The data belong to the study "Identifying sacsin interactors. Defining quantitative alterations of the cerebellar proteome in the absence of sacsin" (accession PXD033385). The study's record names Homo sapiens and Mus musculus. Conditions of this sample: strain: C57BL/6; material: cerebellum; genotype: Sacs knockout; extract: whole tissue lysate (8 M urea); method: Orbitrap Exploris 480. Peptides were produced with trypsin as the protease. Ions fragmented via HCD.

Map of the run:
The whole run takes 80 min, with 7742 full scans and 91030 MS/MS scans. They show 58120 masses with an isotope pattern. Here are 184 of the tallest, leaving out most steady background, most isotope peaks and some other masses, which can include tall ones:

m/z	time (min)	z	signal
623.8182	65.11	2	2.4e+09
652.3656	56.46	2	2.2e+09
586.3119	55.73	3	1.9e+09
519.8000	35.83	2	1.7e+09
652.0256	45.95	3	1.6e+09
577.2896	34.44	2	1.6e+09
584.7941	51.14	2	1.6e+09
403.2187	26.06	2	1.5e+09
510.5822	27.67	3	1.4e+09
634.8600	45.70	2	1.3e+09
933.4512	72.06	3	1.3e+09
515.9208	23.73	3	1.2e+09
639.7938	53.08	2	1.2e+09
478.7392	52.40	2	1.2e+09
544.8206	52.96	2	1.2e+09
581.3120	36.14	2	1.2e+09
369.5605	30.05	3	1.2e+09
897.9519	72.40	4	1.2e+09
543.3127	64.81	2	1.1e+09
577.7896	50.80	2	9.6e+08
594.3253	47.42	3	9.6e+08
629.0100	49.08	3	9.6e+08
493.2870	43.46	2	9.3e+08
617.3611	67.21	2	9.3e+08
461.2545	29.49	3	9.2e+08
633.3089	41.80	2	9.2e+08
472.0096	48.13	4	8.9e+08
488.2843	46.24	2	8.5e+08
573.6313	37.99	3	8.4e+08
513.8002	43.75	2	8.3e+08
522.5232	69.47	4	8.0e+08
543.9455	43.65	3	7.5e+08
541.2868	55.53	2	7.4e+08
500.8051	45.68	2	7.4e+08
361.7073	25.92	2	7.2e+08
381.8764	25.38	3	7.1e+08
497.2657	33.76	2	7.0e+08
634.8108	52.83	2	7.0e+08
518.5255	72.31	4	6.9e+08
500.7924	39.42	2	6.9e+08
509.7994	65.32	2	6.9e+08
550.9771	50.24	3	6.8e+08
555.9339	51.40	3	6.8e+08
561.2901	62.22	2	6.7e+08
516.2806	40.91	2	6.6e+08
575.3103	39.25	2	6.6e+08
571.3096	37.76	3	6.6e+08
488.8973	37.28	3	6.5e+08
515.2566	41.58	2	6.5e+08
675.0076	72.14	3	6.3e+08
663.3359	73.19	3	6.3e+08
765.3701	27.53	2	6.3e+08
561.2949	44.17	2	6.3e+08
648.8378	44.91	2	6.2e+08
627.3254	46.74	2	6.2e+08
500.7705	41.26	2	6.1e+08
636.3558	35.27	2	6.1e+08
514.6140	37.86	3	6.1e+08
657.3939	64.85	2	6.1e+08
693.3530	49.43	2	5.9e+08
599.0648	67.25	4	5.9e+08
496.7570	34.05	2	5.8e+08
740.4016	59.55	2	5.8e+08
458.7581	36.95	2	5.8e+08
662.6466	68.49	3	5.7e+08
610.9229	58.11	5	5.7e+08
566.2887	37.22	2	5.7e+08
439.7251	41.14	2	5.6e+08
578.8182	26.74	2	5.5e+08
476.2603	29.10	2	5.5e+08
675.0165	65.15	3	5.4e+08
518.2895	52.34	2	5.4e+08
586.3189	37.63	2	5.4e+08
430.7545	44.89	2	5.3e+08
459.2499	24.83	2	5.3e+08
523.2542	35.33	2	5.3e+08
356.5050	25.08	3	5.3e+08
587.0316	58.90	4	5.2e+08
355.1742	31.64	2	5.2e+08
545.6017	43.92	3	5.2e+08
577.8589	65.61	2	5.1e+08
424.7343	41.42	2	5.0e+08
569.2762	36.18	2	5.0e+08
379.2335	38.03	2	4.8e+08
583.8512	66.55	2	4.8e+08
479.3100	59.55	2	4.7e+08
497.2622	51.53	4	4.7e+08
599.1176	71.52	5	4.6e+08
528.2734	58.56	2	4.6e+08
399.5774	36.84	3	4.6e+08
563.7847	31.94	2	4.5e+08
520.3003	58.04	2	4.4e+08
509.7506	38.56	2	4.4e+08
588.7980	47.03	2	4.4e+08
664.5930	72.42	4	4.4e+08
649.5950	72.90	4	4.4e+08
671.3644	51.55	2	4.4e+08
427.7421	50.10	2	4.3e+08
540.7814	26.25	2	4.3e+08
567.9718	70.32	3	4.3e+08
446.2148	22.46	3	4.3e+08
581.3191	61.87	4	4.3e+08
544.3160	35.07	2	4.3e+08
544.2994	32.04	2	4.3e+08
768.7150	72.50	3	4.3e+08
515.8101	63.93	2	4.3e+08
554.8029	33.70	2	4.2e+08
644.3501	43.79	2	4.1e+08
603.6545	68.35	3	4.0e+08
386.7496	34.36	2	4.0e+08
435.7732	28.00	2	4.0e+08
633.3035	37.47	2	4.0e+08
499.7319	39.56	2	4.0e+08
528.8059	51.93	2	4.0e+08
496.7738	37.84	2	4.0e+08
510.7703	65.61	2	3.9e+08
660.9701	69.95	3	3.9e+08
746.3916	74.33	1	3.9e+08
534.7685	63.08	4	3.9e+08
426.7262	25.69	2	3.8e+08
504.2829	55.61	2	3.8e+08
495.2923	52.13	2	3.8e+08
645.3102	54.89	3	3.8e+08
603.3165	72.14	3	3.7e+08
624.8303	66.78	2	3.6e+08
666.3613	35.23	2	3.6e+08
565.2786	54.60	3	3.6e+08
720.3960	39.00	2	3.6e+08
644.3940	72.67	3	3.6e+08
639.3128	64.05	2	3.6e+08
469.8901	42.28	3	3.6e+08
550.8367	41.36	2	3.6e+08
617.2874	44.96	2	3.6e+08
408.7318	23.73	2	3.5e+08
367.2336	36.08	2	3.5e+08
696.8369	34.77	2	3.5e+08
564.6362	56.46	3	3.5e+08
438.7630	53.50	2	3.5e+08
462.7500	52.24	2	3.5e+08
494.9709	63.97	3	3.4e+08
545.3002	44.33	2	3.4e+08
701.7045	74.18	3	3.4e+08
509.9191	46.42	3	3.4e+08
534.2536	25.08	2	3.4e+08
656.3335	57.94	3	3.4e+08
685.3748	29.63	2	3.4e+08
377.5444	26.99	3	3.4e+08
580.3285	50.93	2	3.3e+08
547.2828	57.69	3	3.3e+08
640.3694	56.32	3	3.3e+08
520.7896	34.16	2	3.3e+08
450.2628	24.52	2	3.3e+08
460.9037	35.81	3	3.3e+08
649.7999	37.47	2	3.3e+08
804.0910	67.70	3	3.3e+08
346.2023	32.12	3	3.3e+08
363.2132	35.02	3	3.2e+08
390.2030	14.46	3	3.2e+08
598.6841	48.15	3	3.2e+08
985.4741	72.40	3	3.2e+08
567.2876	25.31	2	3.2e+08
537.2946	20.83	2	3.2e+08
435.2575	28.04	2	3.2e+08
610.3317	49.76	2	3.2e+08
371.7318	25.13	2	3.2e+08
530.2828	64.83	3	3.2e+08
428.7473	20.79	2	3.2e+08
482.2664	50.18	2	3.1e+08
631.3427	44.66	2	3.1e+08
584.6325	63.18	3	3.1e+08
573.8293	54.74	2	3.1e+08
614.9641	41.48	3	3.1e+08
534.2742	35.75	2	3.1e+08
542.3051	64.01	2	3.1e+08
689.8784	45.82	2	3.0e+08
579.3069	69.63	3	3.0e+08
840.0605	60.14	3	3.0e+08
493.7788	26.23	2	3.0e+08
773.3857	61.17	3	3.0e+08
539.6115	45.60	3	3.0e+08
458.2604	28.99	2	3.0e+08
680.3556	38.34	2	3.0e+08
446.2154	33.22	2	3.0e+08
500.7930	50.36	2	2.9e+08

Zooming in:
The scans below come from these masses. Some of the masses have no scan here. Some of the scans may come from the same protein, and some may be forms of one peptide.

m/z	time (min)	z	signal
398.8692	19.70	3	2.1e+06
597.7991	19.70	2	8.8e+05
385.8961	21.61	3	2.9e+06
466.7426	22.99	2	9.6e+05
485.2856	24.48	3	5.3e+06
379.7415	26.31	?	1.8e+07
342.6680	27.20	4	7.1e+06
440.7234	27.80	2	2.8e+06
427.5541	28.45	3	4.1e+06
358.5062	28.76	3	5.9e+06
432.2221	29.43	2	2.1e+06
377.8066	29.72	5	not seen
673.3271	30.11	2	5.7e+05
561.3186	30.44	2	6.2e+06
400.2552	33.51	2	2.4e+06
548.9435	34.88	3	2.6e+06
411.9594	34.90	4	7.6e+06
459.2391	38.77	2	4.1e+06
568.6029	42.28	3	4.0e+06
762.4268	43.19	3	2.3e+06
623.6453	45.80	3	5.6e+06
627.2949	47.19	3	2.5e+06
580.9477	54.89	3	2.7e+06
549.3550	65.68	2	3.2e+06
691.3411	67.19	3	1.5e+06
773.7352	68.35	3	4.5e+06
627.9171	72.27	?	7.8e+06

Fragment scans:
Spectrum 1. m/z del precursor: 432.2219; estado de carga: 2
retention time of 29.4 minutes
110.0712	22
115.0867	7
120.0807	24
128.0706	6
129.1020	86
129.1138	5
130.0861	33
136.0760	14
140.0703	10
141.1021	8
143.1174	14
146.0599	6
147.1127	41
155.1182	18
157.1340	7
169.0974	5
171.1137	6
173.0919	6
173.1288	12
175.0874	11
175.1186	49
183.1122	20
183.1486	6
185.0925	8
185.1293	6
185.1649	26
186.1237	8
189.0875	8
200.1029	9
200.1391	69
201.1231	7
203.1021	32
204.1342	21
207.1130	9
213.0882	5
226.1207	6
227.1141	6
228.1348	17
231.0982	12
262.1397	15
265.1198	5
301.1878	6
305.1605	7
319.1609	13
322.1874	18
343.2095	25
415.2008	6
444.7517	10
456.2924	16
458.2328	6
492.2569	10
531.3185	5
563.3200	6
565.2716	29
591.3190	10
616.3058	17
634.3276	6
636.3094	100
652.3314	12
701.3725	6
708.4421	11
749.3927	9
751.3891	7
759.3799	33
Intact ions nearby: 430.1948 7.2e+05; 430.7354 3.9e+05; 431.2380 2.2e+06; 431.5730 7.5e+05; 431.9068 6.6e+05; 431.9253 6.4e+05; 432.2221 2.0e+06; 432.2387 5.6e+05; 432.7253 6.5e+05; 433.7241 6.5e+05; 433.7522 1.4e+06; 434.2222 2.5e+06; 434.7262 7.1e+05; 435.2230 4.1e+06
Proposed sequence: NLANEFR
Match confidence: confident, 98%
From: EEF1A lysine methyltransferase 1 (Eef1akmt1, Q9CY45)
Labelled peaks: y1 (175.1186), y2 (322.1874), y4 (565.2716), y5 (636.3094), y6 (749.3927), b2 (228.1348), y2-NH3 (305.1605), a2 (200.1391), immonium F (120.0807), immonium R (129.1138)

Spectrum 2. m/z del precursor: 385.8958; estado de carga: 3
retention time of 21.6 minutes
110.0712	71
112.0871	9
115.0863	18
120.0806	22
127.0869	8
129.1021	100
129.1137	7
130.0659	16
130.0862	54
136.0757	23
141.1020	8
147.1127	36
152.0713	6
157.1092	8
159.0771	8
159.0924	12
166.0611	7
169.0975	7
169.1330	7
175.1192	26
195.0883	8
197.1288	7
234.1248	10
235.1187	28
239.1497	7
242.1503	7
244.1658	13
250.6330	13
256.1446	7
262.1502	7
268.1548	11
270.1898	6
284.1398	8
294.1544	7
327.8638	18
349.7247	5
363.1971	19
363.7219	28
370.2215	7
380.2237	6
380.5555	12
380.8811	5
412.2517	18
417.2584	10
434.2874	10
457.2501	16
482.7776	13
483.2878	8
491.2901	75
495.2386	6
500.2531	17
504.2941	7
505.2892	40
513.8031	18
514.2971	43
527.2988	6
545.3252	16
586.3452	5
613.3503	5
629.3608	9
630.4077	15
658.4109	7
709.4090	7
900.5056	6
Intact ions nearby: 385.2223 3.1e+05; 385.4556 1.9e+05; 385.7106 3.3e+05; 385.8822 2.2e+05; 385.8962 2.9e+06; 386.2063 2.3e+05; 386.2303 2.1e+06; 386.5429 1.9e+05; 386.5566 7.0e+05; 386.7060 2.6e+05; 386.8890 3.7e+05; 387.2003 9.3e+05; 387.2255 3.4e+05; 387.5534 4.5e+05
Proposed sequence: RVGGSIRPWK
Match confidence: confident, 99%
From: Rho GTPase-activating protein 21 (Arhgap21, Q6DFV3)
Labelled peaks: y1 (147.1127), y4 (586.3452), y8 (900.5056), b4 (370.2215), b5 (457.2501), b7++ (363.7219), b8++ (412.2517), b9++ (505.2892), y1-H2O (129.1021), y1-NH3 (130.0862), y9-H2O++ (491.2901), b2-NH3 (239.1497), b2-NH3++ (120.0806), b7-NH3 (709.4090), a1 (129.1137), p-NH3+++ (380.2237), immonium R-NH3 (112.0871), immonium W (159.0924)

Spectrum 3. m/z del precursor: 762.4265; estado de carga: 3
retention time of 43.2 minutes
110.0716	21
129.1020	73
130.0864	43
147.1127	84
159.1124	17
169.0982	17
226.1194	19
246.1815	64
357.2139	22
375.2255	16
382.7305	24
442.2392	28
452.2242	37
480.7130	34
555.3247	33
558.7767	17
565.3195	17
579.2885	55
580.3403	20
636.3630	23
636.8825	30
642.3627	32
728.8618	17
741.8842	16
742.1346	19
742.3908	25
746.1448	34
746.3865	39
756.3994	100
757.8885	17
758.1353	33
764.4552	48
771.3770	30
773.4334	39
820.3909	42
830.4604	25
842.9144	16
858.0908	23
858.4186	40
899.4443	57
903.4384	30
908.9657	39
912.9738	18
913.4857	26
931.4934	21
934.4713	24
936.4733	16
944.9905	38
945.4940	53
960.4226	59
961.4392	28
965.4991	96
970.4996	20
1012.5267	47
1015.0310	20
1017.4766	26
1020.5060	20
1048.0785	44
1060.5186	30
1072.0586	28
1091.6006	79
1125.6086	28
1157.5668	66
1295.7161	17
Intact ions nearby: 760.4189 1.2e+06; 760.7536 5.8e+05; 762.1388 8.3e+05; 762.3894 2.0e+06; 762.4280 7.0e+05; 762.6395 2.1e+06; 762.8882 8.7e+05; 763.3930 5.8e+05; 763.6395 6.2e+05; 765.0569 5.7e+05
Proposed sequence: RSALHAKPQGLILQYGTAGFR via the M+1 peak
Match confidence: fairly confident, 90%
From: Phosphoacetylglucosamine mutase (Pgm3, Q9CYR6)
Labelled peaks: y7 (771.3770), y8 (899.4443), y9 (1012.5267), y10 (1125.6086), y12 (1295.7161), b5 (565.3195), b6 (636.3630), b7 (764.4552), b7++ (382.7305), b11++ (580.3403), b12++ (636.8825), immonium H (110.0716)

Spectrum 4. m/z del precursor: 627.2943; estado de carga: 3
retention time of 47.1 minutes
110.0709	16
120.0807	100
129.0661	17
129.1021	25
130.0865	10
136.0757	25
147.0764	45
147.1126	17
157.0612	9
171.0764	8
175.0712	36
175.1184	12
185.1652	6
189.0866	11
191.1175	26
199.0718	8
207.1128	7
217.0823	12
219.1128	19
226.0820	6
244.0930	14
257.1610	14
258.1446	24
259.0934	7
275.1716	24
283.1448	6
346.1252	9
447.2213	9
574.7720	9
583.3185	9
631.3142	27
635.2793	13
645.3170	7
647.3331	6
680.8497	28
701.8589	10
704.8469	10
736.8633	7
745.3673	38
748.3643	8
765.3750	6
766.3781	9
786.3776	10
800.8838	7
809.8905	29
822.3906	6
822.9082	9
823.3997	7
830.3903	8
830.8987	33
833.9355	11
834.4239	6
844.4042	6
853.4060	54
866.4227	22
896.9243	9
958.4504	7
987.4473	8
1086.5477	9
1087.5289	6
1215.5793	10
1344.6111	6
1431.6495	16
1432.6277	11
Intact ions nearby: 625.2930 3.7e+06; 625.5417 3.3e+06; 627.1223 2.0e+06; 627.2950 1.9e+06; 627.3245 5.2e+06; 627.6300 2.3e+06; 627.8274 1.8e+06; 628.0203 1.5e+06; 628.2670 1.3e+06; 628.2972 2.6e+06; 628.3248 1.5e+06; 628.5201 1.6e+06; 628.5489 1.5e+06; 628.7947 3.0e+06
Proposed sequence: SSSEEVLERDLGMGDQK
Match confidence: confident, 99%
From: Sodium/hydrogen exchanger 7 (Slc9a7, Q8BLV3)
Labelled peaks: y1 (147.1126), y2 (275.1716), y4 (447.2213), y6 (635.2793), y7 (748.3643), y10++ (574.7720), y11++ (631.3142), y12++ (680.8497), y13++ (745.3673), y14++ (809.8905), y15++ (853.4060), y16++ (896.9243), b2 (175.0712), y1-H2O (129.1021), y1-NH3 (130.0865), y2-H2O (257.1610), y2-NH3 (258.1446), y13-NH3++ (736.8633), y14-H2O++ (800.8838), y15-H2O++ (844.4042), b2-H2O (157.0612), b3-H2O (244.0930), a2 (147.0764), internal-SE-CO (189.0866), internal-SE-H2O (199.0718), internal-SE (217.0823), internal-EE (259.0934), internal-SEE (346.1252)

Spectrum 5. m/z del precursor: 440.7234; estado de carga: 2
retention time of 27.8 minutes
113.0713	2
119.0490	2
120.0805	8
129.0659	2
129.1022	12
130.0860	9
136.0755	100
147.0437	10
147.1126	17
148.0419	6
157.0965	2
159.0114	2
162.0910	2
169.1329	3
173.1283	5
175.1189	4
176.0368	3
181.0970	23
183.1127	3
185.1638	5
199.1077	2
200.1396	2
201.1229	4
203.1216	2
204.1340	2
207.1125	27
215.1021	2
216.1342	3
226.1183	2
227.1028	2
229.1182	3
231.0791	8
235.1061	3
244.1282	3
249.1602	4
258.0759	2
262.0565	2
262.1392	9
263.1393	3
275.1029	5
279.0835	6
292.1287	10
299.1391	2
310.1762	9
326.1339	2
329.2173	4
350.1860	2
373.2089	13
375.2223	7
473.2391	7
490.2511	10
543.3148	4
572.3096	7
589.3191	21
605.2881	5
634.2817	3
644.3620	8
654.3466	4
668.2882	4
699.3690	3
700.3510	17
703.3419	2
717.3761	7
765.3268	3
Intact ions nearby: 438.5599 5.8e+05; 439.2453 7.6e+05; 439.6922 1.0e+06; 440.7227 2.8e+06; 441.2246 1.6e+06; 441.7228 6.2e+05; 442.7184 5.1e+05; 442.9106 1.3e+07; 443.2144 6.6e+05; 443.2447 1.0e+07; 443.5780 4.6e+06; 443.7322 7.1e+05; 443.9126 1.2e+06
Proposed sequence: YAVGDVEK
Match confidence: leaning, 75%
Alternatives: YAGVDVEK - doubtful, 15%
The order of two neighbouring residues is in doubt.
From: Cell division cycle protein 23 homolog (Cdc23, Q8BGZ4), if the peptide is right
Labelled peaks, taking the likeliest candidate: y1 (147.1126), y3 (375.2223), y4 (490.2511), y7 (717.3761), b2 (235.1061), b6 (605.2881), y1-H2O (129.1022), y1-NH3 (130.0860), y7-H2O (699.3690), y7-NH3 (700.3510), y7-H2O++ (350.1860), a2 (207.1125), internal-VG (157.0965), internal-VE-CO (201.1229), internal-DV (215.1021), internal-VE (229.1182), immonium Y (136.0755)

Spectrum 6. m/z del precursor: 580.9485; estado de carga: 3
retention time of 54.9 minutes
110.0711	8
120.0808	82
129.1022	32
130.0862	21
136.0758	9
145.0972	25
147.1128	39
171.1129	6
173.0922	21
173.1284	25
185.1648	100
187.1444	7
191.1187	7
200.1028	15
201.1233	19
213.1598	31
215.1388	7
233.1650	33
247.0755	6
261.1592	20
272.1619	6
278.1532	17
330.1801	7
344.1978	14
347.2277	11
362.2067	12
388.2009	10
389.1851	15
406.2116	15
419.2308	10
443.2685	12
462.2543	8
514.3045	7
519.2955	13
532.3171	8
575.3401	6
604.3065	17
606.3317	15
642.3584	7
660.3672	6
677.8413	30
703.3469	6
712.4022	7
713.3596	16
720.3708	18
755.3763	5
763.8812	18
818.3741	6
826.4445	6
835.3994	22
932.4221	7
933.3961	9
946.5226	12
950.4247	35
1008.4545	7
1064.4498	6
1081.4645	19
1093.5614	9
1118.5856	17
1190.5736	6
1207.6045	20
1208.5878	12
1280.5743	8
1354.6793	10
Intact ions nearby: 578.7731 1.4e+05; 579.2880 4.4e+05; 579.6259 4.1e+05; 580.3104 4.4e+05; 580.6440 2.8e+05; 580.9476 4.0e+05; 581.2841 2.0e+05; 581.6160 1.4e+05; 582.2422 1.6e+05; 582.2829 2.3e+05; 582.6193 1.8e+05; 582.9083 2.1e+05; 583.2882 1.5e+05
Proposed sequence: IFTVAQMDDNSIQMK
Match confidence: confident, 99%
From: Solute carrier family 12 member 5 (Slc12a5, Q91V14) (or a close relative)
Labelled peaks: y1 (147.1128), y2 (278.1532), y3 (406.2116), y4 (519.2955), y5 (606.3317), y6 (720.3708), y7 (835.3994), y8 (950.4247), y9 (1081.4645), b2 (261.1592), b3 (362.2067), b5 (532.3171), b6 (660.3672), y1-H2O (129.1022), y1-NH3 (130.0862), y3-H2O (388.2009), y3-NH3 (389.1851), y6-NH3 (703.3469), y7-NH3 (818.3741), y8-H2O (932.4221), y8-NH3 (933.3961), b3-H2O (344.1978), b4-H2O (443.2685), b5-H2O (514.3045), b6-H2O (642.3584), a2 (233.1650), internal-VA (171.1129), internal-TV-CO (173.1284), internal-AQ (200.1028), internal-TV (201.1233), internal-MD (247.0755), internal-TVA (272.1619), internal-FTVA (419.2308), immonium F (120.0808)

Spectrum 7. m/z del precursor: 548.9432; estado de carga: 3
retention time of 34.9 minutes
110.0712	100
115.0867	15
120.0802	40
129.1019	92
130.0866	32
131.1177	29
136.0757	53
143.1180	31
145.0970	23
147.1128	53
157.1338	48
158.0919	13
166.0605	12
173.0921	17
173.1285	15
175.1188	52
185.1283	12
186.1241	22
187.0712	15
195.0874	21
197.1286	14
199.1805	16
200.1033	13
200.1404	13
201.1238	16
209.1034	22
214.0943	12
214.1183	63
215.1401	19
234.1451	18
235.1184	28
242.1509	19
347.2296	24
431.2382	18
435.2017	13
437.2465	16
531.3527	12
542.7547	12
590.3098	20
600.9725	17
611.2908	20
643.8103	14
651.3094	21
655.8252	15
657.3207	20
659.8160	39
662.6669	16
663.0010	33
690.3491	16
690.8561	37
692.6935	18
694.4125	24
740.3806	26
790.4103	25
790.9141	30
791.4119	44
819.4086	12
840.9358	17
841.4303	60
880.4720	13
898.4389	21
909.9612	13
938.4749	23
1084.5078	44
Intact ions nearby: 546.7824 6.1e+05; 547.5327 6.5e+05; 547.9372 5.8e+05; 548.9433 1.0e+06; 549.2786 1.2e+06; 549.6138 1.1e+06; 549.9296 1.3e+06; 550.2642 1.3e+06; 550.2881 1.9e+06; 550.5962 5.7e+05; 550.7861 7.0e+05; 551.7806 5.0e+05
Proposed sequence: VNIPHWQMAHAQGR
Match confidence: confident, 99%
From: Apoptosis-inducing factor 3 (Aifm3, Q3TY86)
Labelled peaks: y1 (175.1188), y4 (431.2382), y8 (898.4389), y9 (1084.5078), y9++ (542.7547), y10++ (611.2908), y11++ (659.8160), b2 (214.1183), y1-NH3 (158.0919), y11-NH3++ (651.3094), a2 (186.1241), immonium H (110.0712)

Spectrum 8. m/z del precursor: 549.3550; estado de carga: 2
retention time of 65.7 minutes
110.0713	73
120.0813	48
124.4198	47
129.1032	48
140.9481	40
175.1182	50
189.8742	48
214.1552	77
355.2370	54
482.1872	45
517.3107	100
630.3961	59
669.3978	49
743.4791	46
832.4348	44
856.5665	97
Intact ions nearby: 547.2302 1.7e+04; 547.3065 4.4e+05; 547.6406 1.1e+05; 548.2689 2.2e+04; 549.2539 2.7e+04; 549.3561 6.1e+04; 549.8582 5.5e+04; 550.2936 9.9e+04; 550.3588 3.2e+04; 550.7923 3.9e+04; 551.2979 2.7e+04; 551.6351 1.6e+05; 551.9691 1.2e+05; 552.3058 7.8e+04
Proposed sequence: QLLLIAGLTR
Match confidence: confident, 99%
From: Cell division cycle protein 23 homolog (Cdc23, Q8BGZ4)
Labelled peaks: y1 (175.1182), y5 (517.3107), y6 (630.3961), y7 (743.4791), y8 (856.5665), b3 (355.2370), a2 (214.1552)

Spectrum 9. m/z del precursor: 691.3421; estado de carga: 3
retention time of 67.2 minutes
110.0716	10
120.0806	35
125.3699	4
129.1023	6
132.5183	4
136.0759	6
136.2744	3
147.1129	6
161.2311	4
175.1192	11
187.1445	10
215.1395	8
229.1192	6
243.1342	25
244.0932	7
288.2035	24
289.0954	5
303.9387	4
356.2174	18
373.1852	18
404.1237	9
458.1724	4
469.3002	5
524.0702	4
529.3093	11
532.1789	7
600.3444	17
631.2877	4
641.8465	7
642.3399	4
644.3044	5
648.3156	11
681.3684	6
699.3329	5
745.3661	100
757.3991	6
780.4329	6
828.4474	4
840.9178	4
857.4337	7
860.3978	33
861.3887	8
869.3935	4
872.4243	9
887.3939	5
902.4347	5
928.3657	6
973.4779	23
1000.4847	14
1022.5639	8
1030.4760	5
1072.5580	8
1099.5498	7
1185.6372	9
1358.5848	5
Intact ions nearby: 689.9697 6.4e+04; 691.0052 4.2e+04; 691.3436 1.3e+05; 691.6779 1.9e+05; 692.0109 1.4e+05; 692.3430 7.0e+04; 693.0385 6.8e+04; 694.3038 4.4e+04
Proposed sequence: IELLC[+57.0215]QDQVLDPNMDLR
Match confidence: confident, 99%
From: WD repeat-containing protein 48 (Wdr48, Q8BH57)
Labelled peaks: y1 (175.1192), y2 (288.2035), y5 (648.3156), y6 (745.3661), y6++ (373.1852), y7 (860.3978), y8 (973.4779), y9 (1072.5580), b2 (243.1342), b3 (356.2174), b4 (469.3002), b6 (757.3991), b7 (872.4243), b8 (1000.4847), b9 (1099.5498), y5-NH3 (631.2877), a2 (215.1395), internal-LD (229.1192), internal-QD (244.0932), internal-C[+57.0215]Q (289.0954), internal-C[+57.0215]QD (404.1237), internal-DPNM (458.1724), internal-C[+57.0215]QDQ (532.1789)

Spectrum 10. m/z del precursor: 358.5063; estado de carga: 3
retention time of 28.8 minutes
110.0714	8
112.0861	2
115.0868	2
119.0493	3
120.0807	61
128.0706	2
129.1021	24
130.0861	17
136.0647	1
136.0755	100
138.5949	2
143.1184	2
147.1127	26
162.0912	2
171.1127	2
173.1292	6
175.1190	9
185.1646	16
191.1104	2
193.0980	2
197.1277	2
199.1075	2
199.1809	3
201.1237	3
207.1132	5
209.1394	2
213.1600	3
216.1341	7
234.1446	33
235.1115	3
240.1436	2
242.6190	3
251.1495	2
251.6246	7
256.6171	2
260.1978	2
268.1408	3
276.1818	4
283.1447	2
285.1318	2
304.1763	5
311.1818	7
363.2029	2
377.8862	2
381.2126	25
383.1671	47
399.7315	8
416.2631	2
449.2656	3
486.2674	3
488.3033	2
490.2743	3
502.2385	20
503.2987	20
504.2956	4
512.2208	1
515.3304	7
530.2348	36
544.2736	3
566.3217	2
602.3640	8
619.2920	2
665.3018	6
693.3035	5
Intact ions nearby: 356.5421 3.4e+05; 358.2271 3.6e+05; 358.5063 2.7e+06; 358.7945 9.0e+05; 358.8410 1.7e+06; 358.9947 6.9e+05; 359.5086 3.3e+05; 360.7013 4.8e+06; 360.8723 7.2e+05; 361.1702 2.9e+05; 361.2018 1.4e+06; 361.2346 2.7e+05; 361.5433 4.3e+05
Proposed sequence: [-18.0106]-ERDFYFSK
Match confidence: tentative, 50%
From: Microtubule-associated protein RP/EB family member 3 (Mapre3, Q6PER3), if the peptide is right
Labelled peaks: y1 (147.1127), y2 (234.1446), y3 (381.2126), y3++ (191.1104), y4 (544.2736), b2 (268.1408), b3 (383.1671), b4 (530.2348), b5 (693.3035), y1-H2O (129.1021), y1-NH3 (130.0861), y2-H2O (216.1341), y3-H2O (363.2029), b4-H2O (512.2208), b4-H2O++ (256.6171), a2 (240.1436), a4 (502.2385), a5 (665.3018), immonium R-NH3 (112.0861), immonium F (120.0807), immonium Y (136.0755)

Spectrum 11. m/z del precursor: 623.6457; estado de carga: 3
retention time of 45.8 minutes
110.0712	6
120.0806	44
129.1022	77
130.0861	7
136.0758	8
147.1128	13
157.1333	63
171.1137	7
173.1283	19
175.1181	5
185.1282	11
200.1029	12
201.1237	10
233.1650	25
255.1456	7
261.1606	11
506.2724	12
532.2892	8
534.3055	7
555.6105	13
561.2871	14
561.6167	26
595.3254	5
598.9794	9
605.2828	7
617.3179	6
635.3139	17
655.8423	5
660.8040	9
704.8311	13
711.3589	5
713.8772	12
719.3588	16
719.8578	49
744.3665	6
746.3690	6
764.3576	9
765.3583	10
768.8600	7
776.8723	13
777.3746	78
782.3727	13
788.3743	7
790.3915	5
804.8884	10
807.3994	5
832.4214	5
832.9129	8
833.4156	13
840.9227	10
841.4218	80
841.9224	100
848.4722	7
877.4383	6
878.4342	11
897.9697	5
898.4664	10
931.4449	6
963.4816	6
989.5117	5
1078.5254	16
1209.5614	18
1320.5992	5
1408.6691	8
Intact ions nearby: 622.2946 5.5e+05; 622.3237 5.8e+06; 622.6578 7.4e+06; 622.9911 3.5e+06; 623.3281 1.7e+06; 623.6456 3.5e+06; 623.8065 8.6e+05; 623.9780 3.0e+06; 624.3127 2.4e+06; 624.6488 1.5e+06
Relative to scan 6, this peptide measures about 128.09 Da heavier. Shared peaks include that scan's b2 and y1. Shifted by that mass: that scan's y3 to 534.3055 (y4 here), y6 to 848.4722 (y7 here), y7 to 963.4816 (y8 here), y8 to 1078.5254 (y9 here), y9 to 1209.5614 (y10 here).
Proposed sequence: IFTVAQMDDNSIQMKK
Match confidence: confident, 99%
From: Solute carrier family 12 member 5 (Slc12a5, Q91V14) (or a close relative)
Labelled peaks: y1 (147.1128), y4 (534.3055), y7 (848.4722), y8 (963.4816), y9 (1078.5254), y10 (1209.5614), y10++ (605.2828), y12 (1408.6691), y12++ (704.8311), y14++ (804.8884), y15++ (878.4342), b2 (261.1606), y1-H2O (129.1022), y1-NH3 (130.0861), y11-NH3 (1320.5992), y11-NH3++ (660.8040), a2 (233.1650), immonium F (120.0806)
Looks chimeric with: ALKDERFQLEEFSPR/3 at m/z 622.32, with y1 (175.1181), b2 (185.1282), y4 (506.2724), y5 (635.3139), y6 (764.3576), y7 (877.4383)

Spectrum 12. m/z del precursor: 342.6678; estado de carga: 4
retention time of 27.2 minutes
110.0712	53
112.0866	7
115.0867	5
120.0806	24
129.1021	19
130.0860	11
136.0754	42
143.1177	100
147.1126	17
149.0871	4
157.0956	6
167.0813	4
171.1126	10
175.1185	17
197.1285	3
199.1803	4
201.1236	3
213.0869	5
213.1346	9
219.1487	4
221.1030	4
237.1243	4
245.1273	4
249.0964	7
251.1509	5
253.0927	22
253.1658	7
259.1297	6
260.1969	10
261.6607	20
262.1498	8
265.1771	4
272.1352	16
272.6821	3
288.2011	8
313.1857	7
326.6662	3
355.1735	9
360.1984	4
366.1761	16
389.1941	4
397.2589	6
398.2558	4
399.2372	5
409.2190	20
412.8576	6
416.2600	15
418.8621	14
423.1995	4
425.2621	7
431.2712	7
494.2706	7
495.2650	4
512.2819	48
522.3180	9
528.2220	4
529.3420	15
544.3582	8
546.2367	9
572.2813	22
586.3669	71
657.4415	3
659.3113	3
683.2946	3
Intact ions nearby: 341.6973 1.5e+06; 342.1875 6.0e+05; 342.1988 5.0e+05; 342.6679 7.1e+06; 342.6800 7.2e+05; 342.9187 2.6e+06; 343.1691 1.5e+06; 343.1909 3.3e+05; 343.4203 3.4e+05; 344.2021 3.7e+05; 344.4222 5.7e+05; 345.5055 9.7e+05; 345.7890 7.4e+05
Proposed sequence: LREMEHYFSR
Match confidence: confident, 99%
From: Phosphoacetylglucosamine mutase (Pgm3, Q9CYR6)
Labelled peaks: y1 (175.1185), y2 (262.1498), y3 (409.2190), y4 (572.2813), y5++ (355.1735), y9+++ (418.8621), b3 (399.2372), b5 (659.3113), y2-NH3 (245.1273), b2-NH3 (253.1658), internal-REME (546.2367), immonium H (110.0712), immonium R-NH3 (112.0866), immonium F (120.0806), immonium Y (136.0754)

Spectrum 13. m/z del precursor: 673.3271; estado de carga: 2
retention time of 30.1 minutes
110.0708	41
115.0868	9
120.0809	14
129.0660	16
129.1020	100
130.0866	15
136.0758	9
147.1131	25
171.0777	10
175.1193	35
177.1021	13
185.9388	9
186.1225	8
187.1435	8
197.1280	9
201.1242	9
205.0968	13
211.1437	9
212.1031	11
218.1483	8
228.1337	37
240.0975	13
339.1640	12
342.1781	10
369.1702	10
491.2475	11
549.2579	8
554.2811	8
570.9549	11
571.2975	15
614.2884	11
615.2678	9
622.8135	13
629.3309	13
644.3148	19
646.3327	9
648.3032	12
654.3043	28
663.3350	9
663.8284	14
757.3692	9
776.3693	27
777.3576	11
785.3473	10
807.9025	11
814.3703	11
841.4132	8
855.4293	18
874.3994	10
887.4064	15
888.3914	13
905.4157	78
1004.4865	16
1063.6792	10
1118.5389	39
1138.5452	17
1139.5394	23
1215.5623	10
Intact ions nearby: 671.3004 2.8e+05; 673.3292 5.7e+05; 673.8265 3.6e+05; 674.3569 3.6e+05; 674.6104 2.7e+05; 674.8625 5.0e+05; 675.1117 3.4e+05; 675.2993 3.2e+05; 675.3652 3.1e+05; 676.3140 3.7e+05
Proposed sequence: INNVEQNDMLR
Match confidence: confident, 99%
From: Sodium/hydrogen exchanger 7 (Slc9a7, Q8BLV3)
Labelled peaks: y1 (175.1193), y5 (648.3032), y6 (776.3693), y7 (905.4157), y8 (1004.4865), y9 (1118.5389), b2 (228.1337), b3 (342.1781), y7-H2O (887.4064), y7-NH3 (888.3914), y10-NH3 (1215.5623)

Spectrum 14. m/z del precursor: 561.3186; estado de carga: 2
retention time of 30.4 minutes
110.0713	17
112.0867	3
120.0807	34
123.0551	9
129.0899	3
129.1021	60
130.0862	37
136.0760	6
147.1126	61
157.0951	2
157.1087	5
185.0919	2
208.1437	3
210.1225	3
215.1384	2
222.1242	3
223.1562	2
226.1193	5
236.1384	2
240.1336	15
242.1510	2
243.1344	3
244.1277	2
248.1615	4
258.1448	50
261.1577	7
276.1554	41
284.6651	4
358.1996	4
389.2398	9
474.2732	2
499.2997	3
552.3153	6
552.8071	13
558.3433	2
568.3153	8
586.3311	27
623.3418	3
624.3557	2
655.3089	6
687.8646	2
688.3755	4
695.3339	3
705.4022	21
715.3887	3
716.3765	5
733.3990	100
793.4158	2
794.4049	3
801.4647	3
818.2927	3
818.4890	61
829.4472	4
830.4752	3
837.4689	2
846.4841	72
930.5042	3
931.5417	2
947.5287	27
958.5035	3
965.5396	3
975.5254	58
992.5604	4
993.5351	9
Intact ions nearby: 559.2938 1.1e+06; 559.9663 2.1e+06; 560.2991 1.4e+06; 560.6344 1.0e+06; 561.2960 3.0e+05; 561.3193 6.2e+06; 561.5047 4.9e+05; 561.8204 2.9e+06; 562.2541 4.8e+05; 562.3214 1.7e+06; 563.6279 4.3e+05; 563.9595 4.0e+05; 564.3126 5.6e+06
Proposed sequence: RQLTSFIEK
Match confidence: confident, 99%
From: Vitamin D-binding protein (Gc, P21614)
Labelled peaks: y1 (147.1126), y2 (276.1554), y3 (389.2398), y5 (623.3418), y7 (837.4689), y8 (965.5396), b4 (499.2997), b5 (586.3311), b6 (733.3990), b7 (846.4841), b8 (975.5254), y1-H2O (129.1021), y1-NH3 (130.0862), y2-H2O (258.1448), y8-H2O (947.5287), b5-H2O (568.3153), b5-H2O++ (284.6651), b6-H2O (715.3887), b6-NH3 (716.3765), b6-H2O++ (358.1996), b8-NH3 (958.5035), a6 (705.4022), a7 (818.4890), p-H2O++ (552.3153), p-NH3++ (552.8071), internal-LT (215.1384), internal-QL (242.1510), internal-IE (243.1344), internal-FI (261.1577), immonium R-NH3 (112.0867), immonium F (120.0807)

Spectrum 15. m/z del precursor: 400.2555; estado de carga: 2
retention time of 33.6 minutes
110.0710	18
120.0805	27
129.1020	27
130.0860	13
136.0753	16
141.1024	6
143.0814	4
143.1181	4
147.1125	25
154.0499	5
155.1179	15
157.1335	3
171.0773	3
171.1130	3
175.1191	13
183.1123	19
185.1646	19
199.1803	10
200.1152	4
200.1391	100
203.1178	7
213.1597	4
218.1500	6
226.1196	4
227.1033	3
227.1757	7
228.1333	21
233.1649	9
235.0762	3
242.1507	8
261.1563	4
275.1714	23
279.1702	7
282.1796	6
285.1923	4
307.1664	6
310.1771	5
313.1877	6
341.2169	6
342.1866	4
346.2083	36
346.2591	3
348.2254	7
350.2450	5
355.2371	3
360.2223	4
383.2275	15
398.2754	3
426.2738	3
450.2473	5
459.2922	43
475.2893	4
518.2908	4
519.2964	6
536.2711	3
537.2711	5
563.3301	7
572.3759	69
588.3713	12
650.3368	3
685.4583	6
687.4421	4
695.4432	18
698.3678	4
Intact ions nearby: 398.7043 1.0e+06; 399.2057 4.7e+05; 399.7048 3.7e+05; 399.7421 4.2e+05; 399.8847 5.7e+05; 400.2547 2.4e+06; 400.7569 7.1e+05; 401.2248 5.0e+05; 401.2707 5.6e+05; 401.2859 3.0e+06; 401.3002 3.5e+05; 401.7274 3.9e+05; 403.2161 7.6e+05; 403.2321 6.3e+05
Proposed sequence: NLLLAGAK
Match confidence: confident, 99%
From: Rabankyrin-5 (Ankfy1, Q810B6)
Labelled peaks: y1 (147.1125), y2 (218.1500), y3 (275.1714), y4 (346.2083), y5 (459.2922), y6 (572.3759), y7 (685.4583), b2 (228.1333), b3 (341.2169), y1-H2O (129.1020), y1-NH3 (130.0860), a2 (200.1391), internal-LL-CO (199.1803), internal-LL (227.1757), internal-LAG (242.1507), internal-LAGA (313.1877)

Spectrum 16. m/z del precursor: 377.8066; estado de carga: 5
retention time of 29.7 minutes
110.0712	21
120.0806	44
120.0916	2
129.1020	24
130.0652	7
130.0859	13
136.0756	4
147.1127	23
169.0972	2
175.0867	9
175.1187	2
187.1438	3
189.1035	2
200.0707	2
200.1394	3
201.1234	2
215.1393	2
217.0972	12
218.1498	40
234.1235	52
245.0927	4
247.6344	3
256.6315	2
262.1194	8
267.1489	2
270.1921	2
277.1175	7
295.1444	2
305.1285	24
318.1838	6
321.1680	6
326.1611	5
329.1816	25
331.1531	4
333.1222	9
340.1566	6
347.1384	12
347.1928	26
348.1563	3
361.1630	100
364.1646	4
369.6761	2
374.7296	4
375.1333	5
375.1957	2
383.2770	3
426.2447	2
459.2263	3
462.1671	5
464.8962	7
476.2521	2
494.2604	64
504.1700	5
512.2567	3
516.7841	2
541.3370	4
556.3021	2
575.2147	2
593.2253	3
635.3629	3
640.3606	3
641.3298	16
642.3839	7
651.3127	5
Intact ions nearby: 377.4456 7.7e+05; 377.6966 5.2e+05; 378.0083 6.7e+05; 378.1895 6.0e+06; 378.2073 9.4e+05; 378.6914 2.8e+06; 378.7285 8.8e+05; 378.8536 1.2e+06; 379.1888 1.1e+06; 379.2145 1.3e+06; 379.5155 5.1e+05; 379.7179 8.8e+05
Proposed sequence: RLIHDLPEHHFETLK
Match confidence: fairly confident, 90%
From: Rho GTPase-activating protein 21 (Arhgap21, Q6DFV3)
Labelled peaks: y1 (147.1127), b2 (270.1921), b3 (383.2770), b5 (635.3629), b5++ (318.1838), b6++ (374.7296), b9++ (556.3021), y1-H2O (129.1020), y1-NH3 (130.0859), immonium H (110.0712), immonium F (120.0806)

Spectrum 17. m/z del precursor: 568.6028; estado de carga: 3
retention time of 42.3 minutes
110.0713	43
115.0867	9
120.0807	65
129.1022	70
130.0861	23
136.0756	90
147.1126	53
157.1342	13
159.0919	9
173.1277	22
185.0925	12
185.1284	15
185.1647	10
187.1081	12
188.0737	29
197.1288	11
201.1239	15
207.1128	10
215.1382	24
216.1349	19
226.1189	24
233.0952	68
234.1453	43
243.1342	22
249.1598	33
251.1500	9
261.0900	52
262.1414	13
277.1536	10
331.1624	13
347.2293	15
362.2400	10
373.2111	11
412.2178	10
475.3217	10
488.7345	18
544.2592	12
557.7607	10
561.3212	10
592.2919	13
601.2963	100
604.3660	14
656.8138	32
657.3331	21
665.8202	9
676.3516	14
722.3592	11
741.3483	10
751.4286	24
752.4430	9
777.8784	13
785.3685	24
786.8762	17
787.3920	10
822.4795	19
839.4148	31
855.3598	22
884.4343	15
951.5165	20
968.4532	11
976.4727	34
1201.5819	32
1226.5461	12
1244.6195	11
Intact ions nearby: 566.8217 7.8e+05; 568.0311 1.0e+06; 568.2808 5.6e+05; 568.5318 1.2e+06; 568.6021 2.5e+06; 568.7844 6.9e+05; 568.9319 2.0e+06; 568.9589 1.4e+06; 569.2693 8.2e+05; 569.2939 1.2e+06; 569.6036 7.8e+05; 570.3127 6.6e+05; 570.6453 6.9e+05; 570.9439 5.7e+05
Proposed sequence: MELEPQHYDVDISK
Match confidence: confident, 99%
From: Pleckstrin homology domain-containing family A member 6 (Plekha6, Q7TQG1)
Labelled peaks: y1 (147.1126), y2 (234.1453), y3 (347.2293), y5 (561.3212), y6 (676.3516), y7 (839.4148), y8 (976.4727), y10 (1201.5819), y10++ (601.2963), y11++ (665.8202), y12++ (722.3592), y13++ (786.8762), b2 (261.0900), y1-H2O (129.1022), y1-NH3 (130.0861), y2-H2O (216.1349), y9-NH3++ (544.2592), y10-H2O++ (592.2919), y11-H2O++ (656.8138), y13-H2O++ (777.8784), a2 (233.0952), internal-IS-CO (173.1277), internal-IS (201.1239), internal-EL-CO (215.1382), internal-PQ (226.1189), internal-EL (243.1342), immonium H (110.0713), immonium Y (136.0756)

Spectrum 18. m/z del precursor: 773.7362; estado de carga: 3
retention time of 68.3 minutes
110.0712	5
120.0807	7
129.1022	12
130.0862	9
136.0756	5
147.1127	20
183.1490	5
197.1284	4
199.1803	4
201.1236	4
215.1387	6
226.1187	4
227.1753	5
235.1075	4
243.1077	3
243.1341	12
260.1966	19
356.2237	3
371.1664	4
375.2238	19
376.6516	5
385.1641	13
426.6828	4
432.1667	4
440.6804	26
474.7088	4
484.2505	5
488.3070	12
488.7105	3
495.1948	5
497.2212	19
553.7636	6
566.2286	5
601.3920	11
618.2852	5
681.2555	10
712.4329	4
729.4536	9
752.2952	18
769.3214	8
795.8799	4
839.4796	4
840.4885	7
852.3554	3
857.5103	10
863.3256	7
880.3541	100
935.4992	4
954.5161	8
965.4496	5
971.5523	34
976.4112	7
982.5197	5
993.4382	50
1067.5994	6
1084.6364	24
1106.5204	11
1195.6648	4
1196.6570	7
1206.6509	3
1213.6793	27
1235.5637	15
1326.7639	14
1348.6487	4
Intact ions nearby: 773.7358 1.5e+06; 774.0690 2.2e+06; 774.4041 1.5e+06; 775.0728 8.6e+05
Proposed sequence: NGGHEADAQILELNQQLLDLK
Match confidence: confident, 99%
From: Microtubule-associated protein RP/EB family member 3 (Mapre3, Q6PER3)
Labelled peaks: y1 (147.1127), y2 (260.1966), y3 (375.2238), y4 (488.3070), y5 (601.3920), y6 (729.4536), y7 (857.5103), y8 (971.5523), y9 (1084.6364), y10 (1213.6793), y11 (1326.7639), b5 (495.1948), b6 (566.2286), b7 (681.2555), b8 (752.2952), b8++ (376.6516), b9 (880.3541), b9++ (440.6804), b10 (993.4382), b10++ (497.2212), b11 (1106.5204), b11++ (553.7636), b12 (1235.5637), b12++ (618.2852), b13 (1348.6487), b15++ (795.8799), y1-H2O (129.1022), y1-NH3 (130.0862), y6-H2O++ (356.2237), y7-NH3 (840.4885), y8-NH3 (954.5161), y9-NH3 (1067.5994), y10-H2O (1195.6648), y10-NH3 (1196.6570), b9-NH3 (863.3256), b9-NH3++ (432.1667), b10-NH3 (976.4112), b10-NH3++ (488.7105), a9 (852.3554), a10 (965.4496), internal-IL-CO (199.1803), internal-LE-CO (215.1387), internal-IL (227.1753), internal-NQ (243.1077), internal-LE (243.1341), internal-NQQ (371.1664), internal-LNQQ (484.2505), immonium H (110.0712)

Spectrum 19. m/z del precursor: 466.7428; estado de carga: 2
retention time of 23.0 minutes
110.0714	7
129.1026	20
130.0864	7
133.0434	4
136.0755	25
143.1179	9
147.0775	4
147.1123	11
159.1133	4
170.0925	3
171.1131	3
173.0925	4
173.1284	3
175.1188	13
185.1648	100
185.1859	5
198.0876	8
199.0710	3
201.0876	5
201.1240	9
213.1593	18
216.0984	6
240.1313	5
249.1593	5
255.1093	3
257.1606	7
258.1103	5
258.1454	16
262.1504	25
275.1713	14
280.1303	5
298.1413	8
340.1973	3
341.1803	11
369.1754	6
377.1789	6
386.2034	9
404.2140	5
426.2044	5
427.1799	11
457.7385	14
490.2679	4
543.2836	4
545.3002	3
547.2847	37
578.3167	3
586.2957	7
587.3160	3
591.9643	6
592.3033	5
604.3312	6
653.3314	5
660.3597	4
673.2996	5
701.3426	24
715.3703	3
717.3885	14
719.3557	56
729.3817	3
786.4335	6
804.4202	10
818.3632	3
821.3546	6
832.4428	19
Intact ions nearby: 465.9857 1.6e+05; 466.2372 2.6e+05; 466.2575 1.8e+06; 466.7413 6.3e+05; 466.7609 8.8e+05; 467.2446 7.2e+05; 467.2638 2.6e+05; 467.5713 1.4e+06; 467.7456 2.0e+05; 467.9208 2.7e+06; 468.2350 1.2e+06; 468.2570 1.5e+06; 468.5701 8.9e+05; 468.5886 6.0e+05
Proposed sequence: QSGIGLDSR
Match confidence: confident, 99%
From: Apoptosis-inducing factor 3 (Aifm3, Q3TY86)
Labelled peaks: y1 (175.1188), y2 (262.1504), y3 (377.1789), y4 (490.2679), y5 (547.2847), y6 (660.3597), y7 (717.3885), y8 (804.4202), b2 (216.0984), b4 (386.2034), b2-H2O (198.0876), b2-NH3 (199.0710), b3-H2O (255.1093), b4-NH3 (369.1754), b5-NH3 (426.2044), b7-H2O (653.3314), p-H2O++ (457.7385), internal-SGI (258.1454)

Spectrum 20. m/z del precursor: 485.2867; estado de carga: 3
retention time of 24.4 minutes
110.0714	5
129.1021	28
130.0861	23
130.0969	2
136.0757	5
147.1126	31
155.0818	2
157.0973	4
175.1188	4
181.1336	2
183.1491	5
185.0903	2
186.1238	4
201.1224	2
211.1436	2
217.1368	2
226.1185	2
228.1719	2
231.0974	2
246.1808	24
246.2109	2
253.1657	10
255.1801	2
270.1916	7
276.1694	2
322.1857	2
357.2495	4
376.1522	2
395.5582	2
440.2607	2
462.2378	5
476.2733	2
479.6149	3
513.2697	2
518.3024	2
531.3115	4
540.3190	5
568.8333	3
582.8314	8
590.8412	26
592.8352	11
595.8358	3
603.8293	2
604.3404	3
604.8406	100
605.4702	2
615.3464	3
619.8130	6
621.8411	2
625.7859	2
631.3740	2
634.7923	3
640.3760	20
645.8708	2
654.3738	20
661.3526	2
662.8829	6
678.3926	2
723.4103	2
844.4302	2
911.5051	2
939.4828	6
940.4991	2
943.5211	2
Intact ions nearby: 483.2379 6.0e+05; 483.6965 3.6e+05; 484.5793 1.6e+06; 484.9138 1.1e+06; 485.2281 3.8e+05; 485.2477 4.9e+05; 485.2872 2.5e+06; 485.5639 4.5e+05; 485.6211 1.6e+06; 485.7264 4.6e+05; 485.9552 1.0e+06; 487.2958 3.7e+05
Proposed sequence: LRPGLGERVTEVK
Match confidence: confident, 99%
From: Gamma-aminobutyric acid receptor subunit alpha-1 (Gabra1, P62812)
Labelled peaks: y1 (147.1126), y2 (246.1808), y4 (476.2733), y11++ (592.8352), y11+++ (395.5582), b2 (270.1916), b7 (723.4103), b8++ (440.2607), b10++ (540.3190), b11++ (604.8406), b12++ (654.3738), y1-H2O (129.1021), y1-NH3 (130.0861), y2-H2O (228.1719), b2-NH3 (253.1657), b3-H2O++ (175.1188), b10-H2O++ (531.3115), b11-H2O++ (595.8358), p-NH3+++ (479.6149), internal-PG (155.0818), internal-VT (201.1224), internal-TE (231.0974)

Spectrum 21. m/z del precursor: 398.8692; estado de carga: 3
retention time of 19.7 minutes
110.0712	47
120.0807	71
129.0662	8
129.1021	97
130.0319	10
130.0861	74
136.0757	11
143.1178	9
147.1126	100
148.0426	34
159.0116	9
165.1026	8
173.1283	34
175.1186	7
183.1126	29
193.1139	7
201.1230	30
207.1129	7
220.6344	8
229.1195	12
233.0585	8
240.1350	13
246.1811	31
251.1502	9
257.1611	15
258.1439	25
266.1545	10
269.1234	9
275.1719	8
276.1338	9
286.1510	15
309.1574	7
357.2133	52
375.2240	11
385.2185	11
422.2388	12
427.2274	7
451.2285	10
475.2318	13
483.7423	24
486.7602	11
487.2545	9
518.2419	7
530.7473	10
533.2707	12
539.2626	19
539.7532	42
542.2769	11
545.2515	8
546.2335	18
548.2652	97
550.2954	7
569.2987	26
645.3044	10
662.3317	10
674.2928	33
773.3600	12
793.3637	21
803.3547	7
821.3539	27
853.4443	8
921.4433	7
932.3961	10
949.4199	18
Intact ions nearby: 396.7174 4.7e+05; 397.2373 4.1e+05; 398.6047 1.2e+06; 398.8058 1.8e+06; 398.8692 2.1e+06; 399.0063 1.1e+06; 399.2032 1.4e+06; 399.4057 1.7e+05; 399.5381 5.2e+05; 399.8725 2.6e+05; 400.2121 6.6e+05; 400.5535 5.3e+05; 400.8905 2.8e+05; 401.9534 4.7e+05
Proposed sequence: VERMEQFQK
Match confidence: confident, 99%
From: Hsp90 co-chaperone Cdc37 (Cdc37, Q61081)
Labelled peaks: y1 (147.1126), y2 (275.1719), y3 (422.2388), y4 (550.2954), y7++ (483.7423), y8++ (548.2652), b2 (229.1195), b3 (385.2185), b3++ (193.1139), b5 (645.3044), b6 (773.3600), y1-H2O (129.1021), y1-NH3 (130.0861), y2-H2O (257.1611), y2-NH3 (258.1439), y4-NH3 (533.2707), y6-NH3 (793.3637), y7-NH3++ (475.2318), y8-H2O++ (539.2626), y8-NH3++ (539.7532), a2 (201.1230), internal-QF (276.1338), internal-ER (286.1510), internal-RMEQ (545.2515), internal-ERME (546.2335), immonium F (120.0807)

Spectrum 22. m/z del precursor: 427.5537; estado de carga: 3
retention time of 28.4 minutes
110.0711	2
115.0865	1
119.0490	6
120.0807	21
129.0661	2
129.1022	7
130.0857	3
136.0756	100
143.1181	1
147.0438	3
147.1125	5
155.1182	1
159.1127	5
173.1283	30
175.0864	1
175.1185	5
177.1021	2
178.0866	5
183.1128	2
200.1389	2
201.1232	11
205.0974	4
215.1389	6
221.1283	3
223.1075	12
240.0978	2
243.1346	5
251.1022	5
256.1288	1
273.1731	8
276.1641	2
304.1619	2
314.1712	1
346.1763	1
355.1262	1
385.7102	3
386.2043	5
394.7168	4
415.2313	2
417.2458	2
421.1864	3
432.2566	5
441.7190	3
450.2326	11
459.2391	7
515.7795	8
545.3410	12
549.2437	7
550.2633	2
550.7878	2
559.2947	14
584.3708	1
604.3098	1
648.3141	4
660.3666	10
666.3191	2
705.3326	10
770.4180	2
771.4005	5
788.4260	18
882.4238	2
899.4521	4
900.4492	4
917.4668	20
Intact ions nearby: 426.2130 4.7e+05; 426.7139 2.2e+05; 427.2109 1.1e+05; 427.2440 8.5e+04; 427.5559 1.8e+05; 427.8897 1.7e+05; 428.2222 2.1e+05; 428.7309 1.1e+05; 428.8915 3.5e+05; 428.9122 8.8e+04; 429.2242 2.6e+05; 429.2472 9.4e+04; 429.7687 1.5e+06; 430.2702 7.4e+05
Proposed sequence: YSLEQDIREK
Match confidence: confident, 99%
From: Epidermal growth factor receptor substrate 15-like 1 (Eps15l1, Q60902)
Labelled peaks: y1 (147.1125), y3 (432.2566), y4 (545.3410), y4++ (273.1731), y5 (660.3666), y6 (788.4260), y6++ (394.7168), y7 (917.4668), y7++ (459.2391), y8++ (515.7795), y9++ (559.2947), b2 (251.1022), y1-H2O (129.1022), y1-NH3 (130.0857), y3-NH3 (415.2313), y6-H2O (770.4180), y6-NH3 (771.4005), y6-H2O++ (385.7102), y6-NH3++ (386.2043), y7-H2O (899.4521), y7-NH3 (900.4492), y7-H2O++ (450.2326), y9-NH3++ (550.7878), b3-H2O (346.1763), a2 (223.1075), internal-SL-CO (173.1283), internal-SL-H2O (183.1128), internal-SL (201.1232), internal-LE-CO (215.1389), internal-LE (243.1346), immonium Y (136.0756)

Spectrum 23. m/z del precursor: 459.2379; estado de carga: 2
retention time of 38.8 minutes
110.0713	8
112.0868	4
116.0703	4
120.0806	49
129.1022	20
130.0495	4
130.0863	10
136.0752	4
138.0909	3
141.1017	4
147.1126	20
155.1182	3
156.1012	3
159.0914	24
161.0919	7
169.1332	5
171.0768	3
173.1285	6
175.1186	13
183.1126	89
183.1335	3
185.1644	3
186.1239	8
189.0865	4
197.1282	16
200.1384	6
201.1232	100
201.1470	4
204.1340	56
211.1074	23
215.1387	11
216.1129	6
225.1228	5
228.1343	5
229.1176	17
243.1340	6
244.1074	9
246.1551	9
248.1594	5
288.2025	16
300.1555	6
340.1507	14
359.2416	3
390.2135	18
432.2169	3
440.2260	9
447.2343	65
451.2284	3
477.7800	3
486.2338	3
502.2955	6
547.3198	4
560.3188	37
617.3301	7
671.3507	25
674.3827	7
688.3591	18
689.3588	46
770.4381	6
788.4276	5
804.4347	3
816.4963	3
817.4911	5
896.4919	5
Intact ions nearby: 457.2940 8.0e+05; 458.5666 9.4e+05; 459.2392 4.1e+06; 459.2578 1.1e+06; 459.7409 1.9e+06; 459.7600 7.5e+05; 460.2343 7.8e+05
Proposed sequence: EVELGWGK
Match confidence: confident, 99%
From: Apoptosis-inducing factor 3 (Aifm3, Q3TY86)
Labelled peaks: y1 (147.1126), y2 (204.1340), y3 (390.2135), y4 (447.2343), y5 (560.3188), y6 (689.3588), y7 (788.4276), b2 (229.1176), y1-H2O (129.1022), y1-NH3 (130.0863), y2-H2O (186.1239), y6-H2O (671.3507), b2-H2O (211.1074), b3-H2O (340.1507), a2 (201.1232), internal-EL-CO (215.1387), internal-GW-CO (216.1129), internal-EL-H2O (225.1228), internal-EL (243.1340), internal-GW (244.1074), internal-ELG (300.1555), internal-ELGW (486.2338), immonium W (159.0914)

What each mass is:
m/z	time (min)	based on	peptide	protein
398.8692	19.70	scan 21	VERMEQFQK	Cdc37
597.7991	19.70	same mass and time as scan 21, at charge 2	VERMEQFQK	Cdc37
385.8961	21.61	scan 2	RVGGSIRPWK	Arhgap21
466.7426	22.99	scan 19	QSGIGLDSR	Aifm3
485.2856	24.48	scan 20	LRPGLGERVTEVK	Gabra1
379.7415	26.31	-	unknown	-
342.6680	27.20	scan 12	LREMEHYFSR	Pgm3
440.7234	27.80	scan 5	YAVGDVEK (uncertain)	Cdc23, if the peptide is right
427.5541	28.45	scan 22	YSLEQDIREK	Eps15l1
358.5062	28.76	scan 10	[-18.0106]-ERDFYFSK (uncertain)	Mapre3, if the peptide is right
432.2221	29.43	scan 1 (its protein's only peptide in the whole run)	NLANEFR	Eef1akmt1 (rests on one peptide)
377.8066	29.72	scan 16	RLIHDLPEHHFETLK	Arhgap21
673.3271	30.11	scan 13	INNVEQNDMLR	Slc9a7
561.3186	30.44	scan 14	RQLTSFIEK	Gc
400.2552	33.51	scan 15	NLLLAGAK	Ankfy1
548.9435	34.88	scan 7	VNIPHWQMAHAQGR	Aifm3
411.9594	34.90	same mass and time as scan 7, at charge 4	VNIPHWQMAHAQGR	Aifm3
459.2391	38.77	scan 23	EVELGWGK	Aifm3
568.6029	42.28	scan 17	MELEPQHYDVDISK	Plekha6
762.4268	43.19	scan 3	RSALHAKPQGLILQYGTAGFR via the M+1 peak	Pgm3
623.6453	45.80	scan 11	IFTVAQMDDNSIQMKK	Slc12a5 (or a close relative)
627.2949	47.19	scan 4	SSSEEVLERDLGMGDQK	Slc9a7
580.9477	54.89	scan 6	IFTVAQMDDNSIQMK	Slc12a5 (or a close relative)
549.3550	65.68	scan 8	QLLLIAGLTR	Cdc23
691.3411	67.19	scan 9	IELLC[+57.0215]QDQVLDPNMDLR	Wdr48
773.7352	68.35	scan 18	NGGHEADAQILELNQQLLDLK	Mapre3
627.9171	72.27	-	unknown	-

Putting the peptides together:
- Scans 2 and 16: 2 peptides of Rho GTPase-activating protein 21 (Arhgap21, Q6DFV3). These scans cover residues 944-953 and 1255-1269 of its 1945 residues.
- Scans 3 and 12: 2 peptides of Phosphoacetylglucosamine mutase (Pgm3, Q9CYR6). These scans cover residues 9-29 and 221-230 of its 542 residues.
- Scans 4 and 13: 2 peptides of Sodium/hydrogen exchanger 7 (Slc9a7, Q8BLV3). These scans cover residues 164-174 and 694-710 of its 726 residues.
- Scans 6 and 11: 2 peptides of Solute carrier family 12 member 5 (Slc12a5, Q91V14). These scans cover residues 881-896 of its 1138 residues. Each could also come from a close relative.
- Scans 7, 19 and 23: 3 peptides of Apoptosis-inducing factor 3 (Aifm3, Q3TY86). These scans cover residues 85-92, 438-446 and 481-494 of its 605 residues.